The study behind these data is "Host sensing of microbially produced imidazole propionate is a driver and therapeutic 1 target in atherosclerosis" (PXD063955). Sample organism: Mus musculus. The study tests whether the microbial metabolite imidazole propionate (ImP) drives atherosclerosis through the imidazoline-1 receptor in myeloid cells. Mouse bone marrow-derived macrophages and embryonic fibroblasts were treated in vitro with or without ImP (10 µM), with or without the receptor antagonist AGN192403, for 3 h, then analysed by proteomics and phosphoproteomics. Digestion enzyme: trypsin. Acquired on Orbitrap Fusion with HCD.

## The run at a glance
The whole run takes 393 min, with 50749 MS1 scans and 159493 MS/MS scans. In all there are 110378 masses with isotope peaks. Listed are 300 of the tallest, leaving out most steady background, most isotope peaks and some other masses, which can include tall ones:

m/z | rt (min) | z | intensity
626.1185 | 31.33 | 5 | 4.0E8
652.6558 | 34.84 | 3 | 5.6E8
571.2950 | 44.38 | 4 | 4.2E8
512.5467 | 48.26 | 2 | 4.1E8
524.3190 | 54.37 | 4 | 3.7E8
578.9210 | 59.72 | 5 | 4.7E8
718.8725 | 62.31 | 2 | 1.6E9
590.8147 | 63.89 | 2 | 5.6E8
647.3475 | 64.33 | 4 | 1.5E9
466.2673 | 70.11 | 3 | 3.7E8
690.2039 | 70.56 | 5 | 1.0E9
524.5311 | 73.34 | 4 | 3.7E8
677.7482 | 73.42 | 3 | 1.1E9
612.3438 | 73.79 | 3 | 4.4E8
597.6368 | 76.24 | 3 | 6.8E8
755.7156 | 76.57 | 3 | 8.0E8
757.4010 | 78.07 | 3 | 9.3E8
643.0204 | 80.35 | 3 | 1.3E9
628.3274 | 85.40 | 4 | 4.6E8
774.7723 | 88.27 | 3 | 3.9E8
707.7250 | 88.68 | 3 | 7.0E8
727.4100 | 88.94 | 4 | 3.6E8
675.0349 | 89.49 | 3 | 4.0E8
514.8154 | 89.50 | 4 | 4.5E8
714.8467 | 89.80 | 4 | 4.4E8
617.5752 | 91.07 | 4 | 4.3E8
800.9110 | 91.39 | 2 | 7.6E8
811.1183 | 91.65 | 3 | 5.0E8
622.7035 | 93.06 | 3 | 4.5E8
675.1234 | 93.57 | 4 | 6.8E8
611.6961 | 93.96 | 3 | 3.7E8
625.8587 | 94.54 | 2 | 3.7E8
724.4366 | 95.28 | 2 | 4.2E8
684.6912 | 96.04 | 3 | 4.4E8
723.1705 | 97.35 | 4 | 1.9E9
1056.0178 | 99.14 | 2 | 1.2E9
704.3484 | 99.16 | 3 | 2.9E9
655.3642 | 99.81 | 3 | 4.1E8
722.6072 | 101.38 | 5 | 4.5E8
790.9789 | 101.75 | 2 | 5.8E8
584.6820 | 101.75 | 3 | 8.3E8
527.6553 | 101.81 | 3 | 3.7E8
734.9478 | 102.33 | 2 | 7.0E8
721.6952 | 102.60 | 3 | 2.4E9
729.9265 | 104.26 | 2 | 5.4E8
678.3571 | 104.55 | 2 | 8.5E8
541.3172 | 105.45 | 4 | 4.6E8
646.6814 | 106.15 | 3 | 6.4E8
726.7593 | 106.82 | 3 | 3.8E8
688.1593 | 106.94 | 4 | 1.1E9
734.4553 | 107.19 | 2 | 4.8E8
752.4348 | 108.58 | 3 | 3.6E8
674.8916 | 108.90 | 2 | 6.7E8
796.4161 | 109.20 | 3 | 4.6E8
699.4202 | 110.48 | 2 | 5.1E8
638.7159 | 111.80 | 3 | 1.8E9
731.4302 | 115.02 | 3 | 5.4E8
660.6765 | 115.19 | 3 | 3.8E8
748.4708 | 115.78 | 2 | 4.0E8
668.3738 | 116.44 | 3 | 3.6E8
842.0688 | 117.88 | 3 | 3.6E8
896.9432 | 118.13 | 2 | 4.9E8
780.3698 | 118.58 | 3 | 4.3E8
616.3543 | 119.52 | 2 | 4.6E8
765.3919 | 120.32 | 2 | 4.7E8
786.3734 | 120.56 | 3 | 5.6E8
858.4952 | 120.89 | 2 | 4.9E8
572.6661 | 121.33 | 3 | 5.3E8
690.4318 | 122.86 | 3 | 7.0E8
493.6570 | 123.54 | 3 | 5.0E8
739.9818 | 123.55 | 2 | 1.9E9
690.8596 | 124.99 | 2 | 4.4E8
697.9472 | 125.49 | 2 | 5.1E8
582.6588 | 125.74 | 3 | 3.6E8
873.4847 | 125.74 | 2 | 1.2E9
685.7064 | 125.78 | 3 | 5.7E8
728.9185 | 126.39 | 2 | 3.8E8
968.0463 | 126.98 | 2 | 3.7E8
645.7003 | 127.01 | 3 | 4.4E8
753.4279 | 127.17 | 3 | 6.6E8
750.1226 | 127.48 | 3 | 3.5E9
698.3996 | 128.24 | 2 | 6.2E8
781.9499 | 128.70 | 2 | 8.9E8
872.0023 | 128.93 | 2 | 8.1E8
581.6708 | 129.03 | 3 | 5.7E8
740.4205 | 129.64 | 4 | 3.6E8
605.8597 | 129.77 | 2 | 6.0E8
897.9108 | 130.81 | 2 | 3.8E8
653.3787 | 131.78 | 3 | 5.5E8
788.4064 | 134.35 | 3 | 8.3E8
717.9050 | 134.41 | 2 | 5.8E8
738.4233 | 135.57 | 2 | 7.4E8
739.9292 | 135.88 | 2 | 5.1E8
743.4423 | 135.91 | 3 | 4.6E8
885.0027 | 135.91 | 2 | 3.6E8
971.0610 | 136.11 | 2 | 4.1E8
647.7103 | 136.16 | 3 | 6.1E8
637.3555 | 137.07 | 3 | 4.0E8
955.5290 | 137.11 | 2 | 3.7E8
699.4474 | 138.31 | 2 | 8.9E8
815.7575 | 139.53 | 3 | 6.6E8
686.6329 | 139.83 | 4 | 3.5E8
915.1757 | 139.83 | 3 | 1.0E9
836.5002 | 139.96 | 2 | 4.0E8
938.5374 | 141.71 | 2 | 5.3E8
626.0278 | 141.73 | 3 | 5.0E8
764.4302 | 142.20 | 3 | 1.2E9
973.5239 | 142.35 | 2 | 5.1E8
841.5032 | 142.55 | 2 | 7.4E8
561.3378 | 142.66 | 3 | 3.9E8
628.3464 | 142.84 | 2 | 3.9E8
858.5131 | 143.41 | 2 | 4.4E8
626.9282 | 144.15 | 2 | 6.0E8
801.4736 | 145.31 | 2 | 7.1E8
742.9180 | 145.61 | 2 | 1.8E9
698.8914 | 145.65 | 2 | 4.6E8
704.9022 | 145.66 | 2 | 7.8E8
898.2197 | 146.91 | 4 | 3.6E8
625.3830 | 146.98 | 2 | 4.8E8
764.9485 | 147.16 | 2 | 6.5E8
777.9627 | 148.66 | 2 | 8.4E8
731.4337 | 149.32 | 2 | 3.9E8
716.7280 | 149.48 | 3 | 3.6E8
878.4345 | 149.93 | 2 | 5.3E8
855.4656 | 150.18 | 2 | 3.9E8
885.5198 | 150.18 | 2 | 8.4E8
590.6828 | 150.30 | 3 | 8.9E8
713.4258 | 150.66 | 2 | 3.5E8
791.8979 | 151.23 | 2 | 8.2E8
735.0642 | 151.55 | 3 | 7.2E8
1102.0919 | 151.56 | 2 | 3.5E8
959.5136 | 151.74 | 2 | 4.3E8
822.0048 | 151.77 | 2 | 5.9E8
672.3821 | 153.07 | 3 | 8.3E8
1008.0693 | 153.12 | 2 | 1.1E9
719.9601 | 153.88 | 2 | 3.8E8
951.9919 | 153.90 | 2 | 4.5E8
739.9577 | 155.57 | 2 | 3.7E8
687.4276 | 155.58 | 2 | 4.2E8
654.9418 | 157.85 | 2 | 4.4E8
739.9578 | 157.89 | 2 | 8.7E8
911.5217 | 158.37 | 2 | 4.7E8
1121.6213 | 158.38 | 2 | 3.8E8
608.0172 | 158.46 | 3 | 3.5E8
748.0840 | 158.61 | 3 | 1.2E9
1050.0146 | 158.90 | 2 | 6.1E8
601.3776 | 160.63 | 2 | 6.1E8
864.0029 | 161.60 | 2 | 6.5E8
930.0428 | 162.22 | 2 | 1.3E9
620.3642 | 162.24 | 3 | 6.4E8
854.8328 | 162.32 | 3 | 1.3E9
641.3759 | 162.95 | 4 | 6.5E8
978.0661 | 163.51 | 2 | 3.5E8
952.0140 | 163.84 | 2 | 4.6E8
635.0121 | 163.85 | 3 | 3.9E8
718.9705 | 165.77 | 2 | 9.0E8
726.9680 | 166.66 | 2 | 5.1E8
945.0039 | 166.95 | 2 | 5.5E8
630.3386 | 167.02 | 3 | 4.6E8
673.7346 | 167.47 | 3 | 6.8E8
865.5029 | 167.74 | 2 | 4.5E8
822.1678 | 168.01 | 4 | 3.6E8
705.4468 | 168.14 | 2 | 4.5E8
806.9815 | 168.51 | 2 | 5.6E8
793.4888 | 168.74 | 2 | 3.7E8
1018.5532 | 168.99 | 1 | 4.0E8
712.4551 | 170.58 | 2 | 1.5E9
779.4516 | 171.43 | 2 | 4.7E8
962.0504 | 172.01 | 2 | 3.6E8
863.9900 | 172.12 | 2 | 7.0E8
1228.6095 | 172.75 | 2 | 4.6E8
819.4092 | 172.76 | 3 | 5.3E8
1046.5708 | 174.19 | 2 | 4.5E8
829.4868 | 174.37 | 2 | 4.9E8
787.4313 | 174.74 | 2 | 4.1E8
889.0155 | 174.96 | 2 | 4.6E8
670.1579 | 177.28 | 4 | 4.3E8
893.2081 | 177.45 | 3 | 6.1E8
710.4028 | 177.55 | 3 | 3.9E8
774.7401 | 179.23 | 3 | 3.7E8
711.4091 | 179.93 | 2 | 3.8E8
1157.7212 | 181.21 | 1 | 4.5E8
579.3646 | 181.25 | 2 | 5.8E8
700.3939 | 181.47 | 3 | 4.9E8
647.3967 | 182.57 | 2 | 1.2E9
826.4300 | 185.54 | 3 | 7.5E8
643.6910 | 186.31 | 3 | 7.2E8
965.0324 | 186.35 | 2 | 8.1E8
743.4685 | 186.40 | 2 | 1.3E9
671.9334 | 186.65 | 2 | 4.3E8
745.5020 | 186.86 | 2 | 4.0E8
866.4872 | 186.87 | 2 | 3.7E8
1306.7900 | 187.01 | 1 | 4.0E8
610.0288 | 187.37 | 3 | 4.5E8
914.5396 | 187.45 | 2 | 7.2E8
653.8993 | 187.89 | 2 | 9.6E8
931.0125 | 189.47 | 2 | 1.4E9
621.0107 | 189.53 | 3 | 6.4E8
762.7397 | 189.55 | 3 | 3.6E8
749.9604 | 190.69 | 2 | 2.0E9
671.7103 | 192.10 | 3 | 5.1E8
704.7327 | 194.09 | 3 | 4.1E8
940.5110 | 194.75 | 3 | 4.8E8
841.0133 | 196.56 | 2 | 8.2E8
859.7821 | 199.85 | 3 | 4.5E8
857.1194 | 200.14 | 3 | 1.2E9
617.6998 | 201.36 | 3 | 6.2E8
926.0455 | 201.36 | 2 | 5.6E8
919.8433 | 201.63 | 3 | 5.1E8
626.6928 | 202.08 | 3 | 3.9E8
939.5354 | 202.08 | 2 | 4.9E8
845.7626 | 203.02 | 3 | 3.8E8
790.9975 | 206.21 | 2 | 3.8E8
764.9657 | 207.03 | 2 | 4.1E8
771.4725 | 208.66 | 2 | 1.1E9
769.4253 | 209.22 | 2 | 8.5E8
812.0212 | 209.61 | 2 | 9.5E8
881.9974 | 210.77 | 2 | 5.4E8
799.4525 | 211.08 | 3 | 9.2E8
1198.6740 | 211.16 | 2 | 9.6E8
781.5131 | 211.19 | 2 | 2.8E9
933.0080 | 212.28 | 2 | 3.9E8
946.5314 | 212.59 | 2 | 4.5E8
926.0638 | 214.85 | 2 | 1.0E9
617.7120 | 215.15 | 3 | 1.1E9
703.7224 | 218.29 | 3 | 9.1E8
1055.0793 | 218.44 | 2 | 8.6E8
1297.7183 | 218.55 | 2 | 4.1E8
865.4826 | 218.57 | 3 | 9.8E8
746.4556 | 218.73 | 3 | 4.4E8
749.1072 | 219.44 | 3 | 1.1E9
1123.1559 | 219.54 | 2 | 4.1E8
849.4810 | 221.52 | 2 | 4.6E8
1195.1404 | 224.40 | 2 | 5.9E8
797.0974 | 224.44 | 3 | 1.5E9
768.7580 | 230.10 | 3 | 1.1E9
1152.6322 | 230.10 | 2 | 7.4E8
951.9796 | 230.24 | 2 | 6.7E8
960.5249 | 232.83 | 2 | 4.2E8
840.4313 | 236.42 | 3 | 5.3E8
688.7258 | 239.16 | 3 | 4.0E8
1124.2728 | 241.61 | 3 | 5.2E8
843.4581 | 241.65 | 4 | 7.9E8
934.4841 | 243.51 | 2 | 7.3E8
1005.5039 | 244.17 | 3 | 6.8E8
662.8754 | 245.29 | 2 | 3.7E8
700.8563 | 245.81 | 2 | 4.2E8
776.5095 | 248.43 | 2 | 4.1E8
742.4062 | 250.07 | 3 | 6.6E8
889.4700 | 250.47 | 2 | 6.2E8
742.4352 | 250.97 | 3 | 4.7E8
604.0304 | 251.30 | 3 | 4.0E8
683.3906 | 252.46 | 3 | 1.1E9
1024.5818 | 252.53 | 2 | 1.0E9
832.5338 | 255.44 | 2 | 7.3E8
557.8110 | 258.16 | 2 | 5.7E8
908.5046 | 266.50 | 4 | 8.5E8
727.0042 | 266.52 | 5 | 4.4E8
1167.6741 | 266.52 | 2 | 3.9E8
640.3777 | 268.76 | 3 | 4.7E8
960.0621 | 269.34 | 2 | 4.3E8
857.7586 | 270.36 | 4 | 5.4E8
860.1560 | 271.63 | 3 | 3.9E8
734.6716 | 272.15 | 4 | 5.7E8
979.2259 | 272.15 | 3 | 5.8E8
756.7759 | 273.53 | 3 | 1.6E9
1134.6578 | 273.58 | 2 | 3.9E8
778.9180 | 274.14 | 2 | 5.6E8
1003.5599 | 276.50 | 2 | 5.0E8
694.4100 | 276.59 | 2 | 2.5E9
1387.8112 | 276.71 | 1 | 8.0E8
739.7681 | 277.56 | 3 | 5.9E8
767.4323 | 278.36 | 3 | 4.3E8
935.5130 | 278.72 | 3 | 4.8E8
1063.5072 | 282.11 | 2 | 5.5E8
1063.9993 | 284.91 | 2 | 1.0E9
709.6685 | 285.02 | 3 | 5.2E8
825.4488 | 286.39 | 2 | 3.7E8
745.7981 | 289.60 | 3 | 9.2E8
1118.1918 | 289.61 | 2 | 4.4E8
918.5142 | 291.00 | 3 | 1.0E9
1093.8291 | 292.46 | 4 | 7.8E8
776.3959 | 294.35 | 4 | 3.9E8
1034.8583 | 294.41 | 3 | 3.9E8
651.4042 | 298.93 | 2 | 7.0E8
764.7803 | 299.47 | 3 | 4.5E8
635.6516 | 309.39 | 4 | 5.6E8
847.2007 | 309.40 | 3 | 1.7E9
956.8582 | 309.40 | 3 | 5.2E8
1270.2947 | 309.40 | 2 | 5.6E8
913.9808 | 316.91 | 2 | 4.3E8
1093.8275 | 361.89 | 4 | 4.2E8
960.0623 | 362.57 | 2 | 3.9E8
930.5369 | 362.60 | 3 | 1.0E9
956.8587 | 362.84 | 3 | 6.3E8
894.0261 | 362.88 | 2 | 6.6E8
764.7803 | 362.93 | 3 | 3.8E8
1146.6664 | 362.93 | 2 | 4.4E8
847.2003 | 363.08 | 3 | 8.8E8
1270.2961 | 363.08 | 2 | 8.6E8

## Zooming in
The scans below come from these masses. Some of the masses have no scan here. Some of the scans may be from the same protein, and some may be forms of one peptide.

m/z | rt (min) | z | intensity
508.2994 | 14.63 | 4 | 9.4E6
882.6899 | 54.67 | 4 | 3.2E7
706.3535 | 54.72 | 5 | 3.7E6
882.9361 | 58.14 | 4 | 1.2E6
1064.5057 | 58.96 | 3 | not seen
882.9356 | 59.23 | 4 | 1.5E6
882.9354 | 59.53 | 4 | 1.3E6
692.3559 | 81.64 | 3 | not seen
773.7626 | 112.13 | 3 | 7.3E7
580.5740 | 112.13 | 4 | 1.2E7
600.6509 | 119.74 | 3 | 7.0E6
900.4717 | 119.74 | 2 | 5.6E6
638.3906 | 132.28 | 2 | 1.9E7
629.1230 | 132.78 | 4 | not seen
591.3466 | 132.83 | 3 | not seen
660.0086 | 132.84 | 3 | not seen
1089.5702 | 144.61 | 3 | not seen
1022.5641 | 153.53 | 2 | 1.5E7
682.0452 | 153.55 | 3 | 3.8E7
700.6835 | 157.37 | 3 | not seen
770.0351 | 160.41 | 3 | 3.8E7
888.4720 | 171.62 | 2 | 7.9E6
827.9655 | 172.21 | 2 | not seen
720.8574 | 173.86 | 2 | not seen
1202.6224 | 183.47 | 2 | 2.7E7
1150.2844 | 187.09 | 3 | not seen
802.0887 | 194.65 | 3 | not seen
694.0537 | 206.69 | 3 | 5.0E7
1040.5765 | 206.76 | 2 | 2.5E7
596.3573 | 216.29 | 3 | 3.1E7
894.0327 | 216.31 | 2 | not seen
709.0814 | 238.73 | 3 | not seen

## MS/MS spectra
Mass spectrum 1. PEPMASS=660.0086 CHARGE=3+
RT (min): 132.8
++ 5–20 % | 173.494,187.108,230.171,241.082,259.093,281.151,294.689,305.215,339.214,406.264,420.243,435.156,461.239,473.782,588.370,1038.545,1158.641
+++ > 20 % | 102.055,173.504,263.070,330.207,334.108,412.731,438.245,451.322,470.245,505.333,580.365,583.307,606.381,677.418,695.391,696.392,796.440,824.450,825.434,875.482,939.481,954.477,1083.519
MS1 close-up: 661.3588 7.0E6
Ions assigned:
451.322 y1 +K[TMTpro]
580.365 y2 +E
695.391 y3 +D
796.440 y4 +T
420.243 b1 +[TMTpro]-D
583.307 b2 +Y
696.392 b3 +I
825.434 b4 +E
954.477 b5 +E
1083.519 b6 +E
102.055 imm(E)
305.215 intact tag
Leading candidate: [TMTpro]-DYIEEEVTDEK[TMTpro]
Probability: 99%
From: Rab3 GTPase-activating protein catalytic subunit (Rab3gap1, Q80UJ7)

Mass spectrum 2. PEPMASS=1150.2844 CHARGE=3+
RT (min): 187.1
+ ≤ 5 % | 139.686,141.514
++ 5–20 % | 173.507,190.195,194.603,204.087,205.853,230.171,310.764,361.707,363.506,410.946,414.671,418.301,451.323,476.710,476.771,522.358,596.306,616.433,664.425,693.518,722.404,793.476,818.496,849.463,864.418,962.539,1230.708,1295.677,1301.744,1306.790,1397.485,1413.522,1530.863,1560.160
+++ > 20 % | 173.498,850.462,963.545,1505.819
Ions assigned:
451.323 y1 +K[TMTpro]
522.358 y2 +A
793.476 y5 +EAA
1295.677 y10
1505.819 y12 +PI
722.404 b5
850.462 b6 +Q
963.545 b7 +L
1230.708 b10 +PGL
1301.744 b11 +A
596.306 internal PGLAQE
Leading candidate: [TMTpro]-GTTSAQLPGLAQENATVPIASSQEEAAAK[TMTpro]
Probability: 90%
From: Protein phosphatase 1 regulatory subunit 21 (Ppp1r21, Q3TDD9)

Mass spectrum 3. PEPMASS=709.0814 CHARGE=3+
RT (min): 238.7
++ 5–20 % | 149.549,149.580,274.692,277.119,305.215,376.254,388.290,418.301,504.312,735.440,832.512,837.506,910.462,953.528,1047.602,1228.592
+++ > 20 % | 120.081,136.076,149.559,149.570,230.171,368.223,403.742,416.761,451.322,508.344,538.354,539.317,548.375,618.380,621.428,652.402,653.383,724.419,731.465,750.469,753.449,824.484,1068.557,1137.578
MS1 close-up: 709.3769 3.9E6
Ions assigned:
451.322 y1 +K[TMTpro]
538.354 y2 +S
653.383 y3 +D
724.419 y4 +A
837.506 y5 +L
418.301 b1 +[TMTpro]-I
618.380 b3 +AE
731.465 b4 +L
832.512 b5 +T
1047.602 b7 +SQ
305.215 intact tag
Leading candidate: [TMTpro]-IAELTSQLQLADSK[TMTpro]
Probability: 99%
From: Protein phosphatase 1 regulatory subunit 21 (Ppp1r21, Q3TDD9)
Looks chimeric with: [TMTpro]-SFLTAEDC[Carbamidomethyl]FELGK[TMTpro], 3+, precursor 709.04. Ions: y2 508.344, b2 539.317, y3 621.428, b3 652.402, y4 750.469, b4 753.449, b5 824.484, b6 953.528, b7 1068.557, b8 1228.592

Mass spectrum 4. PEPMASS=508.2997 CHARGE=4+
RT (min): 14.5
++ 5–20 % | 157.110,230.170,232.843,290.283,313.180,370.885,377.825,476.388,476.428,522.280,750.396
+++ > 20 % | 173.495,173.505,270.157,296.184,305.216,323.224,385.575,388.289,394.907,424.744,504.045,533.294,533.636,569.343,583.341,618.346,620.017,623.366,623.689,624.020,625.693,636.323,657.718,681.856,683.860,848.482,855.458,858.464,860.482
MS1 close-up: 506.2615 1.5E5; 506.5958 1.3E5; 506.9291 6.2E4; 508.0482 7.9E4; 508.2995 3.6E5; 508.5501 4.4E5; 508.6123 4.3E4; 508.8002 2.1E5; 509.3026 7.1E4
Ions assigned:
623.366 y3 +DGK[TMTpro]
848.482 y5 +PQ
424.744 y5²⁺
157.110 b2²⁺ +RR
270.157 b4²⁺ +PE
750.396 b6 +NP
394.907 b7³⁺ +K[TMTpro]
296.184 b2-NH3
522.280 b4-NH3
636.323 b5-NH3
583.341 b7-NH3²⁺
504.045 precursor-NH3⁴⁺
305.216 intact tag
Leading candidate: RRPENPK[TMTpro]PQDGK[TMTpro]
Probability: 55%
From: Y-box-binding protein 1 (Ybx1, P62960), if the peptide is right

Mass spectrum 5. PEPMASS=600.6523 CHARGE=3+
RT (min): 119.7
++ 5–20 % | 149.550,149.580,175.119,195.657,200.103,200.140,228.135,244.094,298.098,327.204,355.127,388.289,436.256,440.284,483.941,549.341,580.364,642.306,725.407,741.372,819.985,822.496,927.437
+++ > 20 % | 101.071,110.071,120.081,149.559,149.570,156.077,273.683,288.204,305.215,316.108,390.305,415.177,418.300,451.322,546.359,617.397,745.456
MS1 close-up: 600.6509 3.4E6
Ions assigned:
156.077 y1 +H
316.108 y2 +C[Carbamidomethyl]
415.177 y3 +V
642.306 y5 +NI
741.372 y6 +V
927.437 y8 +DA
418.300 b1 +[TMTpro]-L
546.359 b2 +Q
617.397 b3 +A
745.456 b4 +Q
298.098 y2-H2O
390.305 a1
200.103 internal QA
200.140 internal NI-CO
228.135 internal NI
244.094 internal QD
327.204 internal VNI
101.071 imm(Q)
110.071 imm(H)
305.215 intact tag
Leading candidate: [TMTpro]-LQAQQDAVNIVC[Carbamidomethyl]H
Probability: 99%
From: 26S proteasome non-ATPase regulatory subunit 4 (Psmd4, O35226)

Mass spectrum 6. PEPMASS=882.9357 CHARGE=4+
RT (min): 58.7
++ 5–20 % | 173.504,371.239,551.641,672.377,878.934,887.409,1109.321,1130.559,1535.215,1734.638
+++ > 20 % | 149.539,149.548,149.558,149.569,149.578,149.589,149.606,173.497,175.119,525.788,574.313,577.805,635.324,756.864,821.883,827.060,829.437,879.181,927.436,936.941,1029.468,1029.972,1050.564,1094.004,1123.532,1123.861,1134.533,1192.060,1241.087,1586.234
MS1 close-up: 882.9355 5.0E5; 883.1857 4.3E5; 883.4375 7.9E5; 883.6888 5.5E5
Ions assigned:
175.119 y1 +R
371.239 y3 +PV
577.805 y11²⁺
635.324 y12²⁺ +N[Deamidated]
756.864 y15²⁺ +GAD
1029.468 y20²⁺
827.060 y24³⁺
1050.564 b6
525.788 b6²⁺
574.313 b7²⁺ +P
672.377 b9²⁺ +PV
829.437 b12²⁺ +QGE
1130.559 b18²⁺
927.436 y18-H2O²⁺
1134.533 y22-NH3²⁺
1029.972 y20²⁺ isotope
Leading candidate: [TMTpro]-RPQYSNPPVQGEVMEGADN[Deamidated]QGAGEQGRPVR
Probability: 80%
From: Y-box-binding protein 1 (Ybx1, P62960), if the peptide is right

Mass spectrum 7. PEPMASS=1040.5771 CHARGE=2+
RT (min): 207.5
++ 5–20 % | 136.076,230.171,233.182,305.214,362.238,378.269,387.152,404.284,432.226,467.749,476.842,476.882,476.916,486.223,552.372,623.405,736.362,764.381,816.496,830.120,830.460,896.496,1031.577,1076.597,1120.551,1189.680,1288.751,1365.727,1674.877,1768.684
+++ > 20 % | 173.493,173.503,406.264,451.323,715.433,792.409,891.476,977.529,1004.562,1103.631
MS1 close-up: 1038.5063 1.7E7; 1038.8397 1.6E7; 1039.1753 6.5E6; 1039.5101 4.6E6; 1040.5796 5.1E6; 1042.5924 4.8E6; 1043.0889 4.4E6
Ions assigned:
451.323 y1 +K[TMTpro]
552.372 y2 +T
715.433 y3 +Y
830.460 y4 +D
977.529 y5 +F
1076.597 y6 +V
1189.680 y7 +L
1288.751 y8 +V
406.264 b1 +[TMTpro]-T
792.409 b5
891.476 b6 +V
1004.562 b7 +L
1103.631 b8 +V
1365.727 b10 +FD
378.269 a1
1031.577 precursor-H2O²⁺
387.152 internal PSSD
486.223 internal PSSDV
136.076 imm(Y)
305.214 intact tag
Leading candidate: [TMTpro]-TPSSDVLVFDYTK[TMTpro]
Probability: 99%
From: Histone-binding protein RBBP4 (Rbbp4, Q60972) (or a close relative)

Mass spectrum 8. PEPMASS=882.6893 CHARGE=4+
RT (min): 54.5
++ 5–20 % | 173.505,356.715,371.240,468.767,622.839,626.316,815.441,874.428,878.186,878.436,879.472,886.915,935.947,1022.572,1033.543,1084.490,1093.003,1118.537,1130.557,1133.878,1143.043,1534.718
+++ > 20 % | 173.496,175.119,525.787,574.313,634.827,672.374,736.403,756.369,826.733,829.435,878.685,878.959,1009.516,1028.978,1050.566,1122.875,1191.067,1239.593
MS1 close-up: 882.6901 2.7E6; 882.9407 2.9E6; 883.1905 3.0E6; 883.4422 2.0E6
Ions assigned:
175.119 y1 +R
371.240 y3 +PV
356.715 y6²⁺ +QGR
634.827 y12²⁺
756.369 y15²⁺ +GAD
935.947 y18²⁺ +VME
1028.978 y20²⁺ +GE
1093.003 y21²⁺ +Q
1191.067 y23²⁺ +PV
1239.593 y24²⁺ +P
826.733 y24³⁺
468.767 b5²⁺
1050.566 b6 +N
525.787 b6²⁺
574.313 b7²⁺ +P
622.839 b8²⁺ +P
672.374 b9²⁺ +V
736.403 b10²⁺ +Q
829.435 b12²⁺ +GE
1130.557 b18²⁺
1009.516 y10-NH3
626.316 y12-NH3²⁺
1084.490 y21-NH3²⁺
1033.543 b6-NH3
1022.572 a6
878.186 precursor-H2O⁴⁺
878.436 precursor-NH3⁴⁺
878.685 precursor-NH3⁴⁺ isotope
Leading candidate: [TMTpro]-RPQYSNPPVQGEVMEGADNQGAGEQGRPVR
Probability: 90%
From: Y-box-binding protein 1 (Ybx1, P62960)

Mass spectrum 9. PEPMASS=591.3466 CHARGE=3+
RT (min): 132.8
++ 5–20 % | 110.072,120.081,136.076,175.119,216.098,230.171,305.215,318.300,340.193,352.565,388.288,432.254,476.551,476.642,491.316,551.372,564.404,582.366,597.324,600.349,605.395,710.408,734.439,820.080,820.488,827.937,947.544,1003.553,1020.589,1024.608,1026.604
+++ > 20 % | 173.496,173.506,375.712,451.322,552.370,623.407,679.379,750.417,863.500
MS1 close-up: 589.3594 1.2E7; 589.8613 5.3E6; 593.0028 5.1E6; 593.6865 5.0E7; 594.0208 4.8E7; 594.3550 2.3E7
Ions assigned:
451.322 y1 +K[TMTpro]
552.370 y2 +T
623.407 y3 +A
491.316 b2 +[TMTpro]-SV
679.379 b4 +MG
750.417 b5 +A
863.500 b6 +L
605.395 y3-H2O
734.439 y4-NH3
820.488 y5-H2O
1003.553 b8-H2O
216.098 internal SQ
305.215 intact tag
Leading candidate: [TMTpro]-SVMGALASQATK[TMTpro]
Probability: 99%
From: 26S proteasome non-ATPase regulatory subunit 4 (Psmd4, O35226)

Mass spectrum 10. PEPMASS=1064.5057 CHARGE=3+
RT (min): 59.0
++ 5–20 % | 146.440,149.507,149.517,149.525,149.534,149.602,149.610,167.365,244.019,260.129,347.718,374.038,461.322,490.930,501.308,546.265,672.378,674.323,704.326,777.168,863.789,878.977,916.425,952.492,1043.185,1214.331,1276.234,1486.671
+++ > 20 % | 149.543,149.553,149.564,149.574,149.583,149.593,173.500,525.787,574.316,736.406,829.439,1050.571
Against scan 8, this peptide measures about 336.23 Da lighter. The peaks in common include scan 8's b6, b6²⁺, b7²⁺, b9²⁺, b10²⁺ and b12²⁺.
Ions assigned:
546.265 y5
674.323 y7 +GA
916.425 y9 +NQ
461.322 b1 +[TMTpro]-R
1050.571 b6
525.787 b6²⁺
574.316 b7²⁺ +P
672.378 b9²⁺ +PV
736.406 b10²⁺ +Q
829.439 b12²⁺ +GE
878.977 b13²⁺ +V
952.492 b14²⁺ +M[Oxidation]
1043.185 precursor-CH4SO³⁺
Leading candidate: [TMTpro]-RPQYSNPPVQGEVM[Oxidation]EGADNQGAGEQGR
Probability: 90%
From: Y-box-binding protein 1 (Ybx1, P62960)

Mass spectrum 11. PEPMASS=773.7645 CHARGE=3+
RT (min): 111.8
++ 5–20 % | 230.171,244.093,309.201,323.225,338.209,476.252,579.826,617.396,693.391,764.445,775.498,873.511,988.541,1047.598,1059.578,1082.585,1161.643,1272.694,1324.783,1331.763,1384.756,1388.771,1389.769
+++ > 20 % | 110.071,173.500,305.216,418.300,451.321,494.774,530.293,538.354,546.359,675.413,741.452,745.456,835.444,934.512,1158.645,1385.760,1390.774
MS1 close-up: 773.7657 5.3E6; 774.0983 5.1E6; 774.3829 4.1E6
Compared with scan 5, the neutral mass is about 519.34 Da heavier. Recurring here: that scan's b1, b2, b3 and b4. Moved by the same mass: that scan's y1 to 675.413 (y3 here), y2 to 835.444 (y4 here), y3 to 934.512 (y5 here), y5 to 1161.643 (y7 here).
Ions assigned:
451.321 y1 +K[TMTpro]
538.354 y2 +S
675.413 y3 +H
338.209 y3²⁺
835.444 y4 +C[Carbamidomethyl]
934.512 y5 +V
1047.598 y6 +I
1161.643 y7 +N
418.300 b1 +[TMTpro]-L
546.359 b2 +Q
617.396 b3 +A
745.456 b4 +Q
873.511 b5 +Q
988.541 b6 +D
1059.578 b7 +A
1158.645 b8 +V
1272.694 b9 +N
244.093 internal QD
110.071 imm(H)
305.216 intact tag
Leading candidate: [TMTpro]-LQAQQDAVNIVC[Carbamidomethyl]HSK[TMTpro]
Probability: 99%
From: 26S proteasome non-ATPase regulatory subunit 4 (Psmd4, O35226)

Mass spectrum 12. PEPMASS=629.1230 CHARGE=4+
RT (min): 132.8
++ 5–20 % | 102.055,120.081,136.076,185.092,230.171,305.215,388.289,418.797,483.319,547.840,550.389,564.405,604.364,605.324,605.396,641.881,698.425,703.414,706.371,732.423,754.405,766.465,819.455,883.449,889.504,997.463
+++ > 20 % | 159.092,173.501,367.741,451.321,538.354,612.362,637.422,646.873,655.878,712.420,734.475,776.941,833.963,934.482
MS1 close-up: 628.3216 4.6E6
Ions assigned:
451.321 y1 +K[TMTpro]
550.389 y2 +V
637.422 y3 +S
734.475 y4 +P
367.741 y4²⁺
418.797 b2²⁺ +[TMTpro]-VK[TMTpro]
483.319 b3²⁺ +E
547.840 b4²⁺ +E
612.362 b5²⁺ +E
655.878 b6²⁺ +S
712.420 b7²⁺ +L
776.941 b8²⁺ +E
833.963 b9²⁺ +N
646.873 b6-H2O²⁺
703.414 b7-H2O²⁺
185.092 internal PS
102.055 imm(E)
305.215 intact tag
Leading candidate: [TMTpro]-VK[TMTpro]EEESLENIPSVK[TMTpro]
Probability: 99%
From: Rab3 GTPase-activating protein catalytic subunit (Rab3gap1, Q80UJ7)

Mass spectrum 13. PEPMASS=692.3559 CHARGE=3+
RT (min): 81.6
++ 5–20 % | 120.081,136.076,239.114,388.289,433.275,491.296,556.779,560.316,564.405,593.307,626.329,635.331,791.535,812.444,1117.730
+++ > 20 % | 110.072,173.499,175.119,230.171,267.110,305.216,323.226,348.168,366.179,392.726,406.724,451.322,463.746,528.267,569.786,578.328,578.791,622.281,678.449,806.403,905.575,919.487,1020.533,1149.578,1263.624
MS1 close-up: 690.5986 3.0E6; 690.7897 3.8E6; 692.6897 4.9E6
Ions assigned:
175.119 y1 +R
622.281 y6
806.403 y8 +LA
919.487 y9 +I
1020.533 y10 +T
1149.578 y11 +E
1263.624 y12 +N
491.296 b1 +[TMTpro]-W
578.328 b2 +S
812.444 b4 +PH
406.724 b4²⁺
463.746 b5²⁺ +N
528.267 b6²⁺ +E
578.791 b7²⁺ +T
635.331 b8²⁺ +I
560.316 b2-H2O
569.786 b7-H2O²⁺
626.329 b8-H2O²⁺
110.072 imm(H)
305.216 intact tag
Leading candidate: [TMTpro]-WSPHNETILASSGTDR
Probability: 99%
From: Histone-binding protein RBBP4 (Rbbp4, Q60972) (or a close relative)

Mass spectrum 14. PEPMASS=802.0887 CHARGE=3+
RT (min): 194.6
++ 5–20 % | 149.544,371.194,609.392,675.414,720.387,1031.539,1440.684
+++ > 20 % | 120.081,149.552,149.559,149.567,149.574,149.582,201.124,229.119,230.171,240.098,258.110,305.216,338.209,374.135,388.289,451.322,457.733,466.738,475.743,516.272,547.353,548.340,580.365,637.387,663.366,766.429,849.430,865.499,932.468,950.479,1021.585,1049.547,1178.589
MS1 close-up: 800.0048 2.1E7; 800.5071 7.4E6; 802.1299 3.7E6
Ions assigned:
451.322 y1 +K[TMTpro]
580.365 y2 +E
637.387 y3 +G
766.429 y4 +E
865.499 y5 +V
548.340 b3 +[TMTpro]-SVG
663.366 b4 +D
720.387 b5 +G
849.430 b6 +E
950.479 b7 +T
1049.547 b8 +V
1178.589 b9 +E
1440.684 b11 +FD
932.468 b7-H2O
1031.539 b8-H2O
201.124 internal TV
229.119 internal VE
120.081 imm(F)
305.216 intact tag
Leading candidate: [TMTpro]-SVGDGETVEFDVVEGEK[TMTpro]
Probability: 90%
From: Y-box-binding protein 1 (Ybx1, P62960) (or a close relative)

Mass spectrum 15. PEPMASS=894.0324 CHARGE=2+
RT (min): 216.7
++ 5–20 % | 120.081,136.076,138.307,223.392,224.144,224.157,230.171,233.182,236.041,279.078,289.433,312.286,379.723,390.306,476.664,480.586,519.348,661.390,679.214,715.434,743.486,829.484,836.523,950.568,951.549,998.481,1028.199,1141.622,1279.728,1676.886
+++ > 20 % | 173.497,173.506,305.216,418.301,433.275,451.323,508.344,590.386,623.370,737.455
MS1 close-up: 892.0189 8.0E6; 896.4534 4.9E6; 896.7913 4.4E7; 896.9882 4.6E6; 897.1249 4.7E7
Ions assigned:
451.323 y1 +K[TMTpro]
508.344 y2 +G
623.370 y3 +N[Deamidated]
951.549 y6 +NTL
418.301 b1 +[TMTpro]-L
519.348 b2 +T
590.386 b3 +A
737.455 b4 +F
836.523 b5 +V
950.568 b6 +N
1279.728 b9 +TLN[Deamidated]
390.306 a1
120.081 imm(F)
305.216 intact tag
Leading candidate: [TMTpro]-LTAFVNTLN[Deamidated]GK[TMTpro]
Probability: 99%
From: 26S proteasome non-ATPase regulatory subunit 4 (Psmd4, O35226)

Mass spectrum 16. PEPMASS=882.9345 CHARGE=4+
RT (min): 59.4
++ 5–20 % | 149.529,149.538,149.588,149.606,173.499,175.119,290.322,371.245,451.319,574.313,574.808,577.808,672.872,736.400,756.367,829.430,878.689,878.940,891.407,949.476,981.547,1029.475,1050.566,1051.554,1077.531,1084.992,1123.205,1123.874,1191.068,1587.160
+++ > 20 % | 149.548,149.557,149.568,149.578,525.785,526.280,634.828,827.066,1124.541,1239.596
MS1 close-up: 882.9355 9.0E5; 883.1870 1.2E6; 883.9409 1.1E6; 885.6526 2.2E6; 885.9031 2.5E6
Against scan 8, the neutral mass is about 0.98 Da heavier. Recurring here: scan 8's y1, y3, y12²⁺, y15²⁺, y23²⁺ and y24²⁺. Shifted by that mass, divided by the ion's charge: scan 8's b6 to 1051.554, b6²⁺ to 526.280, b7²⁺ to 574.808, b9²⁺ to 672.872.
Ions assigned:
175.119 y1 +R
371.245 y3 +PV
577.808 y11²⁺
634.828 y12²⁺ +N
756.367 y15²⁺ +GAD
1191.068 y23²⁺
1239.596 y24²⁺ +P
1051.554 b6
526.280 b6²⁺
574.808 b7²⁺ +P
672.872 b9²⁺ +PV
878.689 precursor-NH3⁴⁺
878.940 precursor-NH3⁴⁺ isotope
Leading candidate: [TMTpro]-RPQYSN[Deamidated]PPVQGEVMEGADNQGAGEQGRPVR
Probability: 80%
From: Y-box-binding protein 1 (Ybx1, P62960), if the peptide is right

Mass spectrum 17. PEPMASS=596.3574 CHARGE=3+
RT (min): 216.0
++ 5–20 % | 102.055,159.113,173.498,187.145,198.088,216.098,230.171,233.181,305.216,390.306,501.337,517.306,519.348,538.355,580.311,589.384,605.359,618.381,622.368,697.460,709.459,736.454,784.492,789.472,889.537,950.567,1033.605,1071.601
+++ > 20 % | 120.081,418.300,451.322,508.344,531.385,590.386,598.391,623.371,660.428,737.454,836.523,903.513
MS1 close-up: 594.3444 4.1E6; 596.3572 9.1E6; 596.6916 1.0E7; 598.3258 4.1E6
The same neutral mass as scan 15, in a different charge state. The peaks in common include scan 15's b2, b3, b4, b5, b6, y1, y2 and y3.
Ions assigned:
451.322 y1 +K[TMTpro]
508.344 y2 +G
623.371 y3 +N[Deamidated]
736.454 y4 +L
418.300 b1 +[TMTpro]-L
519.348 b2 +T
590.386 b3 +A
737.454 b4 +F
836.523 b5 +V
950.567 b6 +N
605.359 y3-H2O
501.337 b2-H2O
1033.605 b7-H2O
390.306 a1
709.459 a4
198.088 internal NT-H2O
216.098 internal NT
120.081 imm(F)
305.216 intact tag
Leading candidate: [TMTpro]-LTAFVNTLN[Deamidated]GK[TMTpro]
Probability: 99%
From: 26S proteasome non-ATPase regulatory subunit 4 (Psmd4, O35226)

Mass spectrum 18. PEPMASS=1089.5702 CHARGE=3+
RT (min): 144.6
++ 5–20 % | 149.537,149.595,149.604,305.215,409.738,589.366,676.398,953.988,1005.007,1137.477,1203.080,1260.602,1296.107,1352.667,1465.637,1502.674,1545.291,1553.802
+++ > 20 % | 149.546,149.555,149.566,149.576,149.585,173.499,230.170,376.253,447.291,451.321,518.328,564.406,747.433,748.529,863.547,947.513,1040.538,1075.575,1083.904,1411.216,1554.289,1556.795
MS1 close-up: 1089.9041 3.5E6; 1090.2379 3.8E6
Ions assigned:
451.321 y1 +K[TMTpro]
564.406 y2 +L
748.529 y4 +AL
863.547 y5 +D
953.988 y15²⁺
376.253 b1 +[TMTpro]-A
447.291 b2 +A
518.328 b3 +A
589.366 b4 +A
676.398 b5 +S
747.433 b6 +A
947.513 b8 +AE
1075.575 b10 +AG
1083.904 precursor-NH3³⁺
305.215 intact tag
Leading candidate: [TMTpro]-AAAASAAEAGIATPGTEGERDSDDALLK[TMTpro]
Probability: 90%
From: a variant or close relative of 26S proteasome non-ATPase regulatory subunit 4 (Psmd4, O35226)

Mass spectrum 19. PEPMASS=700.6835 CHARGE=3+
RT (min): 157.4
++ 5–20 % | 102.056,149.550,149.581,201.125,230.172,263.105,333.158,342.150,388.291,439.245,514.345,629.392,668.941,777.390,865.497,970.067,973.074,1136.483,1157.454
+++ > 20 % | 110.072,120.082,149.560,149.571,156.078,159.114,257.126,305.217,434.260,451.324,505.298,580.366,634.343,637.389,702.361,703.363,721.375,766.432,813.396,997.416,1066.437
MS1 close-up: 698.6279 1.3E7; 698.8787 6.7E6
Compared with scan 14, the neutral mass is about 304.22 Da lighter. The peaks in common include scan 14's y1, y2, y3, y4 and y5. Shifted by that mass: scan 14's b11 to 1136.483.
Ions assigned:
451.324 y1 +K[TMTpro]
580.366 y2 +E
637.389 y3 +G
766.432 y4 +E
865.497 y5 +V
1136.483 b11
159.114 a2
102.056 imm(E)
120.082 imm(F)
305.217 intact tag
Leading candidate: SVGDGETVEFDVVEGEK[TMTpro]
Probability: 90%
From: Y-box-binding protein 1 (Ybx1, P62960) (or a close relative)

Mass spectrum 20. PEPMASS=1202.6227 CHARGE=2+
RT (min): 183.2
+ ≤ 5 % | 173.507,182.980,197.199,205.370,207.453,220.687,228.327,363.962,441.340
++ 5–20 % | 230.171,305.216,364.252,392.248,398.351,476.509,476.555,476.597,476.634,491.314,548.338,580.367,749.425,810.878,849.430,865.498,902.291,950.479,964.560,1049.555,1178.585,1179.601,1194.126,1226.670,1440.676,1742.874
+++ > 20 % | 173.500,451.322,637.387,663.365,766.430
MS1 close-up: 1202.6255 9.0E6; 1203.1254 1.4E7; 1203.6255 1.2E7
The same neutral mass as scan 14, in a different charge state, but 11 min earlier. Shared peaks include that scan's b8, b9, b11, y1, y2, y3, y4 and y5.
Ions assigned:
451.322 y1 +K[TMTpro]
580.367 y2 +E
637.387 y3 +G
766.430 y4 +E
865.498 y5 +V
964.560 y6 +V
1226.670 y8 +FD
392.248 b1 +[TMTpro]-S
491.314 b2 +V
548.338 b3 +G
663.365 b4 +D
849.430 b6 +GE
950.479 b7 +T
1049.555 b8 +V
1178.585 b9 +E
1440.676 b11 +FD
364.252 a1
305.216 intact tag
Leading candidate: [TMTpro]-SVGDGETVEFDVVEGEK[TMTpro]
Probability: 99%
From: Y-box-binding protein 1 (Ybx1, P62960) (or a close relative)

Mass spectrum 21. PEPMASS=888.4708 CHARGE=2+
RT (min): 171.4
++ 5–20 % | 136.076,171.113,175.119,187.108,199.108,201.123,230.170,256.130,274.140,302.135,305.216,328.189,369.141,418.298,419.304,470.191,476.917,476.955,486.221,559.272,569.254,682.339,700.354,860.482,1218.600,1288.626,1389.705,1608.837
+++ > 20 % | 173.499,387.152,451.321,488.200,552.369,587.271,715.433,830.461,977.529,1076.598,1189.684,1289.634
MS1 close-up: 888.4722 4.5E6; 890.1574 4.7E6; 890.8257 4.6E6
Compared with scan 7, this peptide measures about 304.21 Da lighter. The peaks in common include that scan's y1, y2, y3, y4, y5, y6 and y7. Moved by the same mass: scan 7's b5 to 488.200, b6 to 587.271, b7 to 700.354.
Ions assigned:
451.321 y1 +K[TMTpro]
552.369 y2 +T
715.433 y3 +Y
830.461 y4 +D
977.529 y5 +F
1076.598 y6 +V
1189.684 y7 +L
199.108 b2 +TP
488.200 b5 +SSD
587.271 b6 +V
700.354 b7 +L
470.191 b5-H2O
569.254 b6-H2O
682.339 b7-H2O
171.113 a2
559.272 a6
302.135 internal SDV
328.189 internal DVL
387.152 internal PSSD
486.221 internal PSSDV
136.076 imm(Y)
305.216 intact tag
Leading candidate: TPSSDVLVFDYTK[TMTpro]
Probability: 99%
From: Histone-binding protein RBBP4 (Rbbp4, Q60972) (or a close relative)

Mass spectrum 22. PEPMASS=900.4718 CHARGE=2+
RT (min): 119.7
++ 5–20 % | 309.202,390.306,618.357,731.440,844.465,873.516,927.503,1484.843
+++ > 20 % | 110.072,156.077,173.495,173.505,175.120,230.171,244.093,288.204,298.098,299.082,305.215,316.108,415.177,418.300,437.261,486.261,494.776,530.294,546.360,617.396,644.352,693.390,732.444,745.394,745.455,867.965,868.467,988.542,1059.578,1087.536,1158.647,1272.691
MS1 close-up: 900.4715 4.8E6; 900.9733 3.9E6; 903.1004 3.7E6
The same neutral mass as scan 5, in a different charge state and at about the same time. Shared peaks include scan 5's b1, b2, b3, b4, y1, y2 and y3.
Ions assigned:
156.077 y1 +H
316.108 y2 +C[Carbamidomethyl]
415.177 y3 +V
418.300 b1 +[TMTpro]-L
546.360 b2 +Q
617.396 b3 +A
745.455 b4 +Q
873.516 b5 +Q
988.542 b6 +D
1059.578 b7 +A
1158.647 b8 +V
1272.691 b9 +N
1484.843 b11 +IV
298.098 y2-H2O
390.306 a1
244.093 internal QD
110.072 imm(H)
305.215 intact tag
Leading candidate: [TMTpro]-LQAQQDAVNIVC[Carbamidomethyl]H
Probability: 99%
From: 26S proteasome non-ATPase regulatory subunit 4 (Psmd4, O35226)

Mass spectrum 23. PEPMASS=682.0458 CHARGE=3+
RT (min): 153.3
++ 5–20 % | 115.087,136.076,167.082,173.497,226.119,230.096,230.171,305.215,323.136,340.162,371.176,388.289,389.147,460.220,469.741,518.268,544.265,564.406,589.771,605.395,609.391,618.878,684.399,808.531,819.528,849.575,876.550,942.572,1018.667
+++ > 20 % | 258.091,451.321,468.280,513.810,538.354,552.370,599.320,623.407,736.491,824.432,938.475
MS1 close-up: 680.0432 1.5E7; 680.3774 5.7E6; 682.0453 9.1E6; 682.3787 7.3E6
Ions assigned:
451.321 y1 +K[TMTpro]
552.370 y2 +T
623.407 y3 +A
736.491 y4 +I
849.575 y5 +I
468.280 b1 +[TMTpro]-Y
599.320 b2 +M
824.432 b4 +PQ
938.475 b5 +N
605.395 y3-H2O
226.119 internal PQ
230.096 internal PC[Carbamidomethyl]-CO
258.091 internal PC[Carbamidomethyl]
340.162 internal PQN
371.176 internal PC[Carbamidomethyl]I
136.076 imm(Y)
305.215 intact tag
Leading candidate: [TMTpro]-YMPQNPC[Carbamidomethyl]IIATK[TMTpro]
Probability: 99%
From: Histone-binding protein RBBP4 (Rbbp4, Q60972)

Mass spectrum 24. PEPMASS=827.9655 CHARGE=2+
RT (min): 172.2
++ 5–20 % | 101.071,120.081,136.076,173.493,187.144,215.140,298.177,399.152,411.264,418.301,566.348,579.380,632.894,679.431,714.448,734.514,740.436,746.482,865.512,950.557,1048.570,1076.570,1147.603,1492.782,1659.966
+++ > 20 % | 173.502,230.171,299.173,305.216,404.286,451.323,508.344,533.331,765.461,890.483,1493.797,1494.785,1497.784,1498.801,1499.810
Ions assigned:
451.323 y1 +K[TMTpro]
508.344 y2 +G
579.380 y3 +A
765.461 y4 +W
404.286 b1 +[TMTpro]-V
533.331 b2 +E
890.483 b5 +LED
1076.570 b6 +W
1147.603 b7 +A
1048.570 a6
305.216 intact tag
Leading candidate: [TMTpro]-VELEDWAGK[TMTpro]
Probability: 99%
From: Fibrinogen alpha chain (Fga, E9PV24)

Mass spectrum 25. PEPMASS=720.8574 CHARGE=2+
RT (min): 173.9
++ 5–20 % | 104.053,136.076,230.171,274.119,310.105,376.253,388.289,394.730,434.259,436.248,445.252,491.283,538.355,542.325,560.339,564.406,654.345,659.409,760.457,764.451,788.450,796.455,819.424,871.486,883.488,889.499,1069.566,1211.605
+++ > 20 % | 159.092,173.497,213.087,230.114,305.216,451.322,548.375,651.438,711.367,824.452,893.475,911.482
Ions assigned:
230.114 y2 +PN
434.259 b1 +[TMTpro]-E
491.283 b2 +G
654.345 b3 +Y
711.367 b4 +G
824.452 b5 +L
911.482 b6 +S
1211.605 b8 +WN
213.087 y2-NH3
893.475 b6-H2O
796.455 a5
883.488 a6
274.119 internal SW
136.076 imm(Y)
159.092 imm(W)
305.216 intact tag
Leading candidate: [TMTpro]-EGYGLSWNPN
Probability: 99%
From: Histone-binding protein RBBP4 (Rbbp4, Q60972)

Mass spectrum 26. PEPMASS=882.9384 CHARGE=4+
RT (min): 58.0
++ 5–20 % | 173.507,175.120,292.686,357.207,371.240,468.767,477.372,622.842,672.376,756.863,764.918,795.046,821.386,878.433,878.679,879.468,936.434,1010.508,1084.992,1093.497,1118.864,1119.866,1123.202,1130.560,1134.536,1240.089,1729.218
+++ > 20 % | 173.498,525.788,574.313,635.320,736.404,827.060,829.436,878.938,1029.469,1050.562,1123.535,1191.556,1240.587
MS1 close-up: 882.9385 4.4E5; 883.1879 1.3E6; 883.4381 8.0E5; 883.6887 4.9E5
Compared with scan 8, this peptide measures about 1.00 Da heavier. Recurring here: that scan's b7²⁺, b8²⁺, b9²⁺, b10²⁺, b12²⁺, b18²⁺, y1 and y3. Moved by the same mass, divided by the ion's charge: that scan's y6²⁺ to 357.207, y12²⁺ to 635.320, y15²⁺ to 756.863, y18²⁺ to 936.434, y20²⁺ to 1029.469.
Ions assigned:
175.120 y1 +R
371.240 y3 +PV
292.686 y5²⁺ +GR
357.207 y6²⁺ +Q[Deamidated]
635.320 y12²⁺
756.863 y15²⁺ +GAD
821.386 y16²⁺ +E
936.434 y18²⁺ +VM
1029.469 y20²⁺ +GE
1093.497 y21²⁺ +Q
1191.556 y23²⁺ +PV
1240.089 y24²⁺ +P
827.060 y24³⁺
468.767 b5²⁺
1050.562 b6 +N
525.788 b6²⁺
574.313 b7²⁺ +P
622.842 b8²⁺ +P
672.376 b9²⁺ +V
736.404 b10²⁺ +Q
764.918 b11²⁺ +G
829.436 b12²⁺ +E
1130.560 b18²⁺
1010.508 y10-NH3
1084.992 y21-NH3²⁺
878.433 precursor-H2O⁴⁺
878.679 precursor-NH3⁴⁺
1240.587 y24²⁺ isotope
Leading candidate: [TMTpro]-RPQYSNPPVQGEVMEGADNQGAGEQ[Deamidated]GRPVR
Probability: 90%
From: Y-box-binding protein 1 (Ybx1, P62960)

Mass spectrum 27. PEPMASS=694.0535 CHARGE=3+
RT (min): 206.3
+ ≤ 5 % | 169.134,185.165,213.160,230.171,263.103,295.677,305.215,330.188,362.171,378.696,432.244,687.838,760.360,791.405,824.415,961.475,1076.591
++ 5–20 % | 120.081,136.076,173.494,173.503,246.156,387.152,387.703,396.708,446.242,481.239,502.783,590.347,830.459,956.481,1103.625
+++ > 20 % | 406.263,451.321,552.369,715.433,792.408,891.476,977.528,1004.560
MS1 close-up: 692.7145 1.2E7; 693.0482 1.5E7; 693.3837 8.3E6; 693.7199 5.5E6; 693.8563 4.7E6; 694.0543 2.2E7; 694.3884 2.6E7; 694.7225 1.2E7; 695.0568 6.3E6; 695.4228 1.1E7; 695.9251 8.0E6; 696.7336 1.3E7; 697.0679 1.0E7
Same neutral mass as scan 7, at another charge. Recurring here: that scan's b7, b8, y1, y2, y3, y4, y5 and y6.
Ions assigned:
451.321 y1 +K[TMTpro]
552.369 y2 +T
715.433 y3 +Y
830.459 y4 +D
977.528 y5 +F
1076.591 y6 +V
406.263 b1 +[TMTpro]-T
590.347 b3 +PS
792.408 b5 +SD
891.476 b6 +V
1004.560 b7 +L
1103.625 b8 +V
185.165 internal VL-CO
213.160 internal VL
263.103 internal FD
362.171 internal VFD
387.152 internal PSSD
120.081 imm(F)
136.076 imm(Y)
305.215 intact tag
Leading candidate: [TMTpro]-TPSSDVLVFDYTK[TMTpro]
Probability: 99%
From: Histone-binding protein RBBP4 (Rbbp4, Q60972) (or a close relative)
Looks chimeric with: [TMTpro]-FNEEHIPDSPFVVPVASPSGDAR, 4+, precursor 693.60. Ions: y2 246.156, y8 760.360, b4 824.415, y10 956.481, b5 961.475

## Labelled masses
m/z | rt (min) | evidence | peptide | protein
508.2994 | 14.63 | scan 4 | RRPENPK[TMTpro]PQDGK[TMTpro] (uncertain) | Ybx1, if the peptide is right
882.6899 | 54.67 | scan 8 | [TMTpro]-RPQYSNPPVQGEVMEGADNQGAGEQGRPVR | Ybx1
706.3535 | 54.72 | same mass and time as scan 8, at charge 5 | [TMTpro]-RPQYSNPPVQGEVMEGADNQGAGEQGRPVR | Ybx1
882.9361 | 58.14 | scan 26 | [TMTpro]-RPQYSNPPVQGEVMEGADNQGAGEQ[Deamidated]GRPVR | Ybx1
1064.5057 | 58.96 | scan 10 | [TMTpro]-RPQYSNPPVQGEVM[Oxidation]EGADNQGAGEQGR | Ybx1
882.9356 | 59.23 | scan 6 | [TMTpro]-RPQYSNPPVQGEVMEGADN[Deamidated]QGAGEQGRPVR (uncertain) | Ybx1, if the peptide is right
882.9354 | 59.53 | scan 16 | [TMTpro]-RPQYSN[Deamidated]PPVQGEVMEGADNQGAGEQGRPVR (uncertain) | Ybx1, if the peptide is right
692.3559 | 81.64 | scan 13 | [TMTpro]-WSPHNETILASSGTDR | Rbbp4 (or a close relative)
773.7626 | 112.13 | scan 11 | [TMTpro]-LQAQQDAVNIVC[Carbamidomethyl]HSK[TMTpro] | Psmd4
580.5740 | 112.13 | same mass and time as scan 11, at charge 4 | [TMTpro]-LQAQQDAVNIVC[Carbamidomethyl]HSK[TMTpro] | Psmd4
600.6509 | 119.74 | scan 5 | [TMTpro]-LQAQQDAVNIVC[Carbamidomethyl]H | Psmd4
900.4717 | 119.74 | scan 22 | [TMTpro]-LQAQQDAVNIVC[Carbamidomethyl]H | Psmd4
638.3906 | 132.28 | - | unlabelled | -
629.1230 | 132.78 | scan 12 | [TMTpro]-VK[TMTpro]EEESLENIPSVK[TMTpro] | Rab3gap1
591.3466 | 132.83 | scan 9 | [TMTpro]-SVMGALASQATK[TMTpro] | Psmd4
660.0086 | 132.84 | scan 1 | [TMTpro]-DYIEEEVTDEK[TMTpro] | Rab3gap1
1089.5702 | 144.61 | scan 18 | [TMTpro]-AAAASAAEAGIATPGTEGERDSDDALLK[TMTpro] | a variant or close relative of Psmd4
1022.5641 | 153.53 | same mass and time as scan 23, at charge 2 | [TMTpro]-YMPQNPC[Carbamidomethyl]IIATK[TMTpro] | Rbbp4
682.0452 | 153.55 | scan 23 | [TMTpro]-YMPQNPC[Carbamidomethyl]IIATK[TMTpro] | Rbbp4
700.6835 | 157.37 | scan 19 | SVGDGETVEFDVVEGEK[TMTpro] | Ybx1 (or a close relative)
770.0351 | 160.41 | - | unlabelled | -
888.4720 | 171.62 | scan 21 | TPSSDVLVFDYTK[TMTpro] | Rbbp4 (or a close relative)
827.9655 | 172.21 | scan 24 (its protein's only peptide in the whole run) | [TMTpro]-VELEDWAGK[TMTpro] | Fga (rests on one peptide)
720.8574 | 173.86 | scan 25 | [TMTpro]-EGYGLSWNPN | Rbbp4
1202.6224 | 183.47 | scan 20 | [TMTpro]-SVGDGETVEFDVVEGEK[TMTpro] | Ybx1 (or a close relative)
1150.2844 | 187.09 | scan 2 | [TMTpro]-GTTSAQLPGLAQENATVPIASSQEEAAAK[TMTpro] | Ppp1r21
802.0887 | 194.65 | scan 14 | [TMTpro]-SVGDGETVEFDVVEGEK[TMTpro] | Ybx1 (or a close relative)
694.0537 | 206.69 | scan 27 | [TMTpro]-TPSSDVLVFDYTK[TMTpro] | Rbbp4 (or a close relative)
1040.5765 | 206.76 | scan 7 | [TMTpro]-TPSSDVLVFDYTK[TMTpro] | Rbbp4 (or a close relative)
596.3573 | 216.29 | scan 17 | [TMTpro]-LTAFVNTLN[Deamidated]GK[TMTpro] | Psmd4
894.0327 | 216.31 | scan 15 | [TMTpro]-LTAFVNTLN[Deamidated]GK[TMTpro] | Psmd4
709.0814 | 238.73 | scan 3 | [TMTpro]-IAELTSQLQLADSK[TMTpro] | Ppp1r21

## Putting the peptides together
- Scans 1 and 12: 2 peptides of Rab3 GTPase-activating protein catalytic subunit (Rab3gap1, Q80UJ7). These scans cover residues 706-716 and 792-805 of its 981 residues.
- Scans 2 and 3: 2 peptides of Protein phosphatase 1 regulatory subunit 21 (Ppp1r21, Q3TDD9). These scans cover residues 606-634 and 675-688 of its 780 residues.
- Scans 5, 9, 11, 15, 17, 18 and 22: 5 peptides of 26S proteasome non-ATPase regulatory subunit 4 (Psmd4, O35226) or of its close relatives.
- Scans 7, 13, 21, 23, 25 and 27: 4 peptides of Histone-binding protein RBBP4 (Rbbp4, Q60972). These scans cover residues 132-156, 179-188 and 325-340 of its 425 residues. 2 of the peptides could also come from a close relative.
- Scans 8, 10, 14, 19, 20 and 26: 3 peptides of Y-box-binding protein 1 (Ybx1, P62960). These scans cover residues 100-116 and 203-232 of its 322 residues. 1 of the peptides could also come from a close relative. Scans 4, 6 and 16 may belong here too.